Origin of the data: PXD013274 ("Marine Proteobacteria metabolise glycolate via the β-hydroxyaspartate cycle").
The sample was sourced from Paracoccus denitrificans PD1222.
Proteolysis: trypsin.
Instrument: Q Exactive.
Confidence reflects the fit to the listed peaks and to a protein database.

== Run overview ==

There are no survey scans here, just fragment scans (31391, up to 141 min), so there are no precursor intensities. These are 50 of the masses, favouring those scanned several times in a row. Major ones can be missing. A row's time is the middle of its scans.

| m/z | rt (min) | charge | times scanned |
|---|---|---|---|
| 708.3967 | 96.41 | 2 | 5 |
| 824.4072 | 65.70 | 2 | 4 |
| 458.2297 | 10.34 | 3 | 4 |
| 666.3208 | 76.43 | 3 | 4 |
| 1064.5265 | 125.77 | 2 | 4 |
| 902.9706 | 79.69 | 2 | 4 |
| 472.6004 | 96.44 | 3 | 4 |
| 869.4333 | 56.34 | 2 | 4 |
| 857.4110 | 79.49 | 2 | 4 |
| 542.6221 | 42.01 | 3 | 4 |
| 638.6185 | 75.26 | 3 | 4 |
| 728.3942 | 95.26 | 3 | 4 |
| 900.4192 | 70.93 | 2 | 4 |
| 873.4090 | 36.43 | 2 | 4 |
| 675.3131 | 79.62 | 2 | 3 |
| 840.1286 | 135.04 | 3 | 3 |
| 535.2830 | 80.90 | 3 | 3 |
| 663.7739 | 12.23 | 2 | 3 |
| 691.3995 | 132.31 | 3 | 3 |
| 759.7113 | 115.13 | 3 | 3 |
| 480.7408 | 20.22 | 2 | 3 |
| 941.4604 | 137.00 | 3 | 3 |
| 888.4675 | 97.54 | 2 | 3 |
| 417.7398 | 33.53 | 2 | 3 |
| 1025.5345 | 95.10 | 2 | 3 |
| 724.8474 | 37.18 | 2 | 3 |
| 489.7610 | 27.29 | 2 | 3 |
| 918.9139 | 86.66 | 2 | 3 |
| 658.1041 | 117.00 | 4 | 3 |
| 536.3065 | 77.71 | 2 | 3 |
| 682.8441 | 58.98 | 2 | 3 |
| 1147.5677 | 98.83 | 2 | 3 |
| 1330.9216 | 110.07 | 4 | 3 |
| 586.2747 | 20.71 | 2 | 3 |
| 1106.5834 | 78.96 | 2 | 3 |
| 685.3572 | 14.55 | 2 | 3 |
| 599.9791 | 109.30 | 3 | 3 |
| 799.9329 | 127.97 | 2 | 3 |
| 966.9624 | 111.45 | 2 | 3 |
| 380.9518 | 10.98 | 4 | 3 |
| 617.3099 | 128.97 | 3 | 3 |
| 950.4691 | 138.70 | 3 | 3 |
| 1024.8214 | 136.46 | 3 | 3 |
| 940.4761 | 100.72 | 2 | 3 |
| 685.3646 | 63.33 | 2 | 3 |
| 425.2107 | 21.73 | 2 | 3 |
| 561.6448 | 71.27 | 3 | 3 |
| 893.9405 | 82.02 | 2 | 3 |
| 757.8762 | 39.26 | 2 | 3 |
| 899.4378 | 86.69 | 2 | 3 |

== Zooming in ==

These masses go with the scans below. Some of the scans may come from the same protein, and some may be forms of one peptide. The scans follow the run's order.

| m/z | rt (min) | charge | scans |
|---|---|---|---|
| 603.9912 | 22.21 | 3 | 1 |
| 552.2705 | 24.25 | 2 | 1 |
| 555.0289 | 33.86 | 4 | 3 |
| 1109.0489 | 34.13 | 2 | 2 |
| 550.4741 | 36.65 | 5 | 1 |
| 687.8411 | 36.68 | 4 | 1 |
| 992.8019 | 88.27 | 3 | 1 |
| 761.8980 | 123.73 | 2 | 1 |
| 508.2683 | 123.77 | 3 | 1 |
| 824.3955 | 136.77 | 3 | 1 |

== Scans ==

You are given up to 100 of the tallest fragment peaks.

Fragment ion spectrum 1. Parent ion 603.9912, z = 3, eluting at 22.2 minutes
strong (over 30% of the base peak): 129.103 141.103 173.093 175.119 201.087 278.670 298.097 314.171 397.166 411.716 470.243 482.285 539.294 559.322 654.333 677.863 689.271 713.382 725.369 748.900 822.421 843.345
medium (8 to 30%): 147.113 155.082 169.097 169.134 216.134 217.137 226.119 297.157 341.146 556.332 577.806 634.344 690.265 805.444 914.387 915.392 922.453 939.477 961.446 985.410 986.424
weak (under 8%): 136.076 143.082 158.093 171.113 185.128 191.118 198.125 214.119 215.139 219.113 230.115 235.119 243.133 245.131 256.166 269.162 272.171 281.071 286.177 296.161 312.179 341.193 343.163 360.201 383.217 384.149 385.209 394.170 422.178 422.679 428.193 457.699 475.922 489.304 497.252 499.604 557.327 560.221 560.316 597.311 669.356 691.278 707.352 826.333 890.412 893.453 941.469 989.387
Possible identities: {"AEIAASLSKPGGGDQRPR": "almost certain"}
Marked peaks:
175.119  y1
272.171  y2
556.332  y4
278.670  y4²⁺
939.477  y9
470.243  y9²⁺
577.806  y11²⁺
634.344  y12²⁺
677.863  y13²⁺
713.382  y14²⁺
748.900  y15²⁺
499.604  y15³⁺
805.444  y16²⁺
201.087  b2
314.171  b3
385.209  b4
158.093  y1-NH3
654.333  y5-NH3
922.453  y9-NH3
669.356  y13-NH3²⁺
296.161  b3-H2O
173.093  a2
286.177  a3
143.082  int. AA
155.082  int. PG
185.128  int. IA
198.125  int. SK-H2O
215.139  int. EI-CO
216.134  int. SK
230.115  int. AAS
243.133  int. EI
256.166  int. IAA
384.149  int. PGGGD
Probably mixed in: C(cam)HVYEPGAAPAGDVAHR (3+), giving b2 298.097, y2 312.179, y3 383.217, b3 397.166, y4 482.285, y5 597.311, b5 689.271, y7 725.369, y8 822.421, b7 843.345, b8 914.387

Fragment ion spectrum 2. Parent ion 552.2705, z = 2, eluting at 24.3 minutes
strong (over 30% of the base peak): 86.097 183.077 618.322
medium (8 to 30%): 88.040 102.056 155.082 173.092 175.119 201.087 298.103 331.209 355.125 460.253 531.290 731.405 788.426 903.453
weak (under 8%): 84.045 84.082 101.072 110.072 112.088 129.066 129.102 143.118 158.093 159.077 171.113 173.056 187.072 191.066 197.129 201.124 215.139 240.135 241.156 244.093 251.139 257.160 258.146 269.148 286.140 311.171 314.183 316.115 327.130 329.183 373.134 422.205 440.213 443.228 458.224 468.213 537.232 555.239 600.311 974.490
Possible identities: {"EADGLSAEGVR": "almost certain"}
Marked peaks:
175.119  y1
331.209  y3
460.253  y4
531.290  y5
618.322  y6
731.405  y7
788.426  y8
903.453  y9
974.490  y10
201.087  b2
316.115  b3
373.134  b4
158.093  y1-NH3
257.160  y2-NH3
314.183  y3-NH3
443.228  y4-NH3
600.311  y6-H2O
183.077  b2-H2O
298.103  b3-H2O
355.125  b4-H2O
468.213  b5-H2O
555.239  b6-H2O
102.056  a1
173.092  a2
143.118  int. GL-CO
159.077  int. SA
171.113  int. GL
173.056  int. DG
187.072  int. AD
201.124  int. LS
240.135  int. GLS-H2O
244.093  int. ADG
258.146  int. GLS
286.140  int. DGL
329.183  int. GLSA
84.045  imm E-H2O
86.097  imm L/I
88.040  imm D
112.088  imm R-NH3

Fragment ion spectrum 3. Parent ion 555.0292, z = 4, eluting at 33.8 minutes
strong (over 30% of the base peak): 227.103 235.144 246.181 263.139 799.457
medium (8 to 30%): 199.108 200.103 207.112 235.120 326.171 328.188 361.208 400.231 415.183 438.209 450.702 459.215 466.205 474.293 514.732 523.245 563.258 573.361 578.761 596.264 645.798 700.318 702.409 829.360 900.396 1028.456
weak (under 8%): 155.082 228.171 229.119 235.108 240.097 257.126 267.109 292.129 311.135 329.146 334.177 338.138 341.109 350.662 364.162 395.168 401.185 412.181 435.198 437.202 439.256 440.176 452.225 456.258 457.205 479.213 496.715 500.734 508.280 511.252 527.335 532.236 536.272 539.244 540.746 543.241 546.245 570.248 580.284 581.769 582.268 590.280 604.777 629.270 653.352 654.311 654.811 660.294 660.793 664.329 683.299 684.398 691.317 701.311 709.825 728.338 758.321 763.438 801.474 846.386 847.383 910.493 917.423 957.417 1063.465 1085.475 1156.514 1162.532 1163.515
Possible identities: {"VYAGAEHPHEAQQPEVLDVK": "almost certain"}
Marked peaks:
246.181  y2
361.208  y3
474.293  y4
573.361  y5
702.409  y6
799.457  y7
400.231  y7²⁺
263.139  b2
334.177  b3
728.338  b7
546.245  b10²⁺
1162.532  b11
581.769  b11²⁺
645.798  b12²⁺
709.825  b13²⁺
228.171  y2-H2O
684.398  y6-H2O
910.493  y8-NH3
701.311  b13-NH3²⁺
235.144  a2
199.108  int. PE-CO
200.103  int. AQ
207.112  int. YA-CO
227.103  int. PE
229.119  int. EV
235.108  int. YA
235.120  int. HP
257.126  int. QQ
267.109  int. EH
292.129  int. YAG
311.135  int. EAQ-H2O
326.171  int. PEV
328.188  int. VLD
329.146  int. EAQ
364.162  int. EHP
395.168  int. GAEH
435.198  int. AEHP
439.256  int. PEVL
457.205  int. EAQQ
466.205  int. HEAQ
563.258  int. PHEAQ
653.352  int. PEVLDV
691.317  int. PHEAQQ
582.268  b11²⁺ M+1

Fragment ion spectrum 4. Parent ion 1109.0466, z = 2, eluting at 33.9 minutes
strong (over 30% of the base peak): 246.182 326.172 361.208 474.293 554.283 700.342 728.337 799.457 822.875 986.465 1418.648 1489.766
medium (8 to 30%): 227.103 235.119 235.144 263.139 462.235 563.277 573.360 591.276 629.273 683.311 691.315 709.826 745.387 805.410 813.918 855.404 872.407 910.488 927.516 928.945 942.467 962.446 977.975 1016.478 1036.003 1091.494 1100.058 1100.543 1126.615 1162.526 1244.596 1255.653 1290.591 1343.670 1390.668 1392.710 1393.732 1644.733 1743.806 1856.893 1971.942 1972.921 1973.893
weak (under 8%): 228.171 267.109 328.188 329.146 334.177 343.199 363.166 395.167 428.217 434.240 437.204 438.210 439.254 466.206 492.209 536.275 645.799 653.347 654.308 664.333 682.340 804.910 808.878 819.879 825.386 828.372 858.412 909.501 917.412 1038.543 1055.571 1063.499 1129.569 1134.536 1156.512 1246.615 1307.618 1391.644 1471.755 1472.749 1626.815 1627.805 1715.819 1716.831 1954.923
Same neutral mass as scan 3, at another charge and at about the same time. The peaks in common include that scan's b11, b12²⁺, b13²⁺, y2, y3, y4, y5 and y7.
Possible identities: {"VYAGAEHPHEAQQPEVLDVK": "almost certain"}
Marked peaks:
246.182  y2
361.208  y3
474.293  y4
573.360  y5
799.457  y7
927.516  y8
1055.571  y9
1126.615  y10
1255.653  y11
1392.710  y12
1489.766  y13
745.387  y13²⁺
1626.815  y14
813.918  y14²⁺
942.467  y17²⁺
977.975  y18²⁺
263.139  b2
334.177  b3
462.235  b5
591.276  b6
728.337  b7
825.386  b8
962.446  b9
1091.494  b10
1162.526  b11
1290.591  b12
645.799  b12²⁺
1418.648  b13
709.826  b13²⁺
1644.733  b15
822.875  b15²⁺
1743.806  b16
872.407  b16²⁺
1856.893  b17
928.945  b17²⁺
1971.942  b18
986.465  b18²⁺
1036.003  b19²⁺
228.171  y2-H2O
343.199  y3-H2O
909.501  y8-H2O
910.488  y8-NH3
1038.543  y9-NH3
1471.755  y13-H2O
1472.749  y13-NH3
804.910  y14-H2O²⁺
805.410  y14-NH3²⁺
235.144  a2
434.240  a5
700.342  a7
1063.499  a10
1134.536  a11
1715.819  a16
1100.058  prec-H2O²⁺
1100.543  prec-NH3²⁺
227.103  int. PE
235.119  int. HP
267.109  int. EH
326.172  int. PEV
328.188  int. VLD
329.146  int. EAQ
363.166  int. YAGA
395.167  int. GAEH
439.254  int. PEVL
466.206  int. HEAQ
554.283  int. PEVLD
653.347  int. PEVLDV
691.315  int. PHEAQQ
1627.805  y14 M+1
1716.831  a16 M+1

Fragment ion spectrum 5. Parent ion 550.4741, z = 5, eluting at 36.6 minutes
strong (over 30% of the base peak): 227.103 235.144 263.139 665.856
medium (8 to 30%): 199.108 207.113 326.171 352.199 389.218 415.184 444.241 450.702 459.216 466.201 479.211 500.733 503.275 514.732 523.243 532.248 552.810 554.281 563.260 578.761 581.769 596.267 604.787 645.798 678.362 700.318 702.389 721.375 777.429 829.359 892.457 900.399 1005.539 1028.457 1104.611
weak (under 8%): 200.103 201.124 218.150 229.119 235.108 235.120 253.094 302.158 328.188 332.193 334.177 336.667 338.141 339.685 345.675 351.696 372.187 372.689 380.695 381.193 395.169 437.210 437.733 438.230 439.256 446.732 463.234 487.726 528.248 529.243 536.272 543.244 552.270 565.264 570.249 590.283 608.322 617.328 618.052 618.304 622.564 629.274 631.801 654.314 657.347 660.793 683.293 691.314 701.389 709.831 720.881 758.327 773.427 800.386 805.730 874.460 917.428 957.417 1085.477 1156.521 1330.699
Compared with scan 3, this peptide measures about 531.25 Da heavier. The peaks in common include scan 3's b2, b3, b11²⁺, b12²⁺ and b13²⁺. Shifted by that mass: scan 3's y2 to 777.429 (y7 here), y3 to 892.457 (y8 here), y4 to 1005.539 (y9 here), y5 to 1104.611 (y10 here), y7 to 1330.699 (y12 here).
Possible identities: {"VYAGAEHPHEAQQPEVLDVKSMNAK": "almost certain"}
Marked peaks:
218.150  y2
332.193  y3
463.234  y4
678.362  y6
339.685  y6²⁺
777.429  y7
389.218  y7²⁺
892.457  y8
446.732  y8²⁺
1005.539  y9
503.275  y9²⁺
1104.611  y10
552.810  y10²⁺
617.328  y11²⁺
1330.699  y12
665.856  y12²⁺
444.241  y12³⁺
805.730  y22³⁺
263.139  b2
334.177  b3
581.769  b11²⁺
645.798  b12²⁺
709.831  b13²⁺
201.124  y2-NH3
608.322  y11-H2O²⁺
657.347  y12-NH3²⁺
720.881  y13-H2O²⁺
721.375  y13-NH3²⁺
235.144  a2
199.108  int. PE-CO
200.103  int. AQ
207.113  int. YA-CO
227.103  int. PE
229.119  int. EV
235.108  int. YA
235.120  int. HP
326.171  int. PEV
328.188  int. VLD
395.169  int. GAEH
439.256  int. PEVL
554.281  int. PEVLD
563.260  int. PHEAQ
691.314  int. PHEAQQ

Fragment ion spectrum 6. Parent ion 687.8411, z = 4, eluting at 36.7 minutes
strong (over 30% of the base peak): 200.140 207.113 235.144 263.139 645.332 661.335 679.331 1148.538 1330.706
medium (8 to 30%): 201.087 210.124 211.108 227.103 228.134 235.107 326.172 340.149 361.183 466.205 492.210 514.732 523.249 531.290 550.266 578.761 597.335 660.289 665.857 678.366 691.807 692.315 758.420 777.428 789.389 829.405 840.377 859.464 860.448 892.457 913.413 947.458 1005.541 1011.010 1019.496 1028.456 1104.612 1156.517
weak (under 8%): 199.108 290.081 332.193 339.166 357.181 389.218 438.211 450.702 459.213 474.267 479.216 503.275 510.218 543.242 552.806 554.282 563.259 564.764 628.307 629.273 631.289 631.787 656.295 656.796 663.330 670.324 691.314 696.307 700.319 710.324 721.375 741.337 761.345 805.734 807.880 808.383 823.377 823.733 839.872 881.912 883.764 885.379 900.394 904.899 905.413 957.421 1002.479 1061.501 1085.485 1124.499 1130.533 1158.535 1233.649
Same neutral mass as scan 5, at another charge and at about the same time. Shared peaks include scan 5's y8, y9, y9²⁺, y10, y10²⁺, y12, y12²⁺ and y22³⁺.
Possible identities: {"VYAGAEHPHEAQQPEVLDVKSMNAK": "almost certain"}
Marked peaks:
332.193  y3
550.266  y5
678.366  y6
777.428  y7
389.218  y7²⁺
892.457  y8
1005.541  y9
503.275  y9²⁺
1104.612  y10
552.806  y10²⁺
1233.649  y11
1330.706  y12
665.857  y12²⁺
1011.010  y18²⁺
805.734  y22³⁺
829.405  y23³⁺
883.764  y24³⁺
263.139  b2
200.140  y2-H2O
661.335  y6-NH3
721.375  y13-NH3²⁺
710.324  b7-H2O
235.144  a2
326.172  int. PEV
466.205  int. HEAQ
554.282  int. PEVLD
563.259  int. PHEAQ
691.314  int. PHEAQQ

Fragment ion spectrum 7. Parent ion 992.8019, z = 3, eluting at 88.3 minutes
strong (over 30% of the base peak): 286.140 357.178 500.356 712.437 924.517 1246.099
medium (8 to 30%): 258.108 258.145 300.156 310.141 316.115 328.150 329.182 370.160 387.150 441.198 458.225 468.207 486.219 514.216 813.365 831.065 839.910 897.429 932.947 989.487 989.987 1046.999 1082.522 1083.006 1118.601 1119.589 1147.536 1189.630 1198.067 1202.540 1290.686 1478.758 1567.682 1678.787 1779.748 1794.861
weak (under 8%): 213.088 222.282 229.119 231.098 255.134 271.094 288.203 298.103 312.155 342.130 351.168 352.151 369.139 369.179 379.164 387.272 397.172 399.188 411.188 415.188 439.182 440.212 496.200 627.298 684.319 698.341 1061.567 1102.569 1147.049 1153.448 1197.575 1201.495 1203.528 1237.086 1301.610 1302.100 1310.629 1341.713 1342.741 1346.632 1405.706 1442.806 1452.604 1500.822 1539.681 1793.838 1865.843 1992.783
Possible identities: {"GEVAEPTEADLADC(cam)LDTAGHPDPDLVIR": "almost certain"}
Marked peaks:
288.203  y2
387.272  y3
500.356  y4
712.437  y6
924.517  y8
1061.567  y9
1118.601  y10
1189.630  y11
1290.686  y12
1405.706  y13
839.910  y15²⁺
1793.838  y16
897.429  y16²⁺
932.947  y17²⁺
989.487  y18²⁺
1046.999  y19²⁺
1082.522  y20²⁺
1147.049  y21²⁺
1197.575  y22²⁺
1246.099  y23²⁺
1310.629  y24²⁺
286.140  b3
357.178  b4
486.219  b5
684.319  b7
813.365  b8
1237.086  y23-H2O²⁺
1301.610  y24-H2O²⁺
1302.100  y24-NH3²⁺
468.207  b5-H2O
258.145  a3
329.182  a4
458.225  a5
213.088  int. PD
229.119  int. EV
231.098  int. TE
298.103  int. EAD-H2O
300.156  int. EVA
310.141  int. PDP
316.115  int. EAD
328.150  int. EPT
399.188  int. AEPT
441.198  int. DPDL
514.216  int. PTEAD
627.298  int. PTEADL
989.987  y18²⁺ M+1
1198.067  y22²⁺ M+1

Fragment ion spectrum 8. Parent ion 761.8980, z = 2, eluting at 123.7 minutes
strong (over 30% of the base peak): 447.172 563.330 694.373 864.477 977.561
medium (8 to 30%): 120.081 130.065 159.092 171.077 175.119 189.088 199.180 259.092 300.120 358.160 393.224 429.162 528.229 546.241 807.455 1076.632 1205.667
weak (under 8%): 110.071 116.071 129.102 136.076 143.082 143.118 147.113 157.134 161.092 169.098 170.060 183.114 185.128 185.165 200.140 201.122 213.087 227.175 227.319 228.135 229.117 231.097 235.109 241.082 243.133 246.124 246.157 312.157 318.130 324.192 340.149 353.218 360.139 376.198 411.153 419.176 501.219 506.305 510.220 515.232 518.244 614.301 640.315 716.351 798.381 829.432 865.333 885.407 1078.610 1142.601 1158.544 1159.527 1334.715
Possible identities: {"STEEVLGLMGIFAR": "almost certain"}
Marked peaks:
175.119  y1
246.157  y2
393.224  y3
506.305  y4
563.330  y5
694.373  y6
807.455  y7
864.477  y8
977.561  y9
1076.632  y10
1205.667  y11
1334.715  y12
189.088  b2
318.130  b3
447.172  b4
546.241  b5
716.351  b7
829.432  b8
376.198  y3-NH3
171.077  b2-H2O
300.120  b3-H2O
429.162  b4-H2O
528.229  b5-H2O
161.092  a2
419.176  a4
518.244  a5
201.122  int. EV-CO
213.087  int. TE-H2O
229.117  int. EV
231.097  int. TE
241.082  int. EE-H2O
259.092  int. EE
340.149  int. EEV-H2O
358.160  int. EEV
360.139  int. TEE
120.081  imm F

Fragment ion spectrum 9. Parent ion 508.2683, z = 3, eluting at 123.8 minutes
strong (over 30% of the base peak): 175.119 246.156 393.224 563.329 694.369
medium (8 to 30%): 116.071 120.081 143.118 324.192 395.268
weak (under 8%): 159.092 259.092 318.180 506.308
The same neutral mass as scan 8, at another charge and at about the same time. Shared peaks include that scan's y1, y2, y3, y4, y5 and y6.
Possible identities: {"STEEVLGLMGIFAR": "highly likely"}
Marked peaks:
175.119  y1
246.156  y2
393.224  y3
506.308  y4
563.329  y5
694.369  y6
259.092  int. EE
318.180  int. GIF
120.081  imm F

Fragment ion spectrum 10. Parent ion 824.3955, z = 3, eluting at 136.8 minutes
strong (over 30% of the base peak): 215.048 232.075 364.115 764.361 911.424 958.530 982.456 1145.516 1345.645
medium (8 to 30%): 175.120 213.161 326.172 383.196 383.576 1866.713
Possible identities: {"AC(cam)PDLGVNWLTVYAFSTENWK": "highly likely"}
Marked peaks:
764.361  y6
911.424  y7
982.456  y8
1145.516  y9
1345.645  y11
232.075  b2
326.172  int. PDL

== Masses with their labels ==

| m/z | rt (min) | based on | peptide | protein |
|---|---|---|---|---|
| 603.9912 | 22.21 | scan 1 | AEIAASLSKPGGGDQRPR | Isoprenyl transferase (A1B967) |
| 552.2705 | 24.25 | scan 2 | EADGLSAEGVR | Isoprenyl transferase (A1B967) |
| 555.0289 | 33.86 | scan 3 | VYAGAEHPHEAQQPEVLDVK | rplM |
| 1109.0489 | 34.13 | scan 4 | VYAGAEHPHEAQQPEVLDVK | rplM |
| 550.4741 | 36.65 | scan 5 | VYAGAEHPHEAQQPEVLDVKSMNAK | rplM |
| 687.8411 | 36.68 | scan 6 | VYAGAEHPHEAQQPEVLDVKSMNAK | rplM |
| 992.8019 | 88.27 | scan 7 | GEVAEPTEADLADC(cam)LDTAGHPDPDLVIR | Isoprenyl transferase (A1B967) |
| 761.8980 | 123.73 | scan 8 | STEEVLGLMGIFAR | Isoprenyl transferase (A1B967) |
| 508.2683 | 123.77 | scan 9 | STEEVLGLMGIFAR | Isoprenyl transferase (A1B967) |
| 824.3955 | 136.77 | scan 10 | AC(cam)PDLGVNWLTVYAFSTENWK | Isoprenyl transferase (A1B967) |

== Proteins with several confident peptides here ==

- Scans 1, 2, 7, 8, 9 and 10: 5 peptides of Isoprenyl transferase (Pden_3995, A1B967). These scans cover residues 2-19, 56-76, 78-91, 96-106 and 165-192 of its 244 residues.
- Scans 3, 4, 5 and 6: 2 peptides of Large ribosomal subunit protein uL13 (rplM, A1B6A9). These scans cover residues 125-149 of its 154 residues.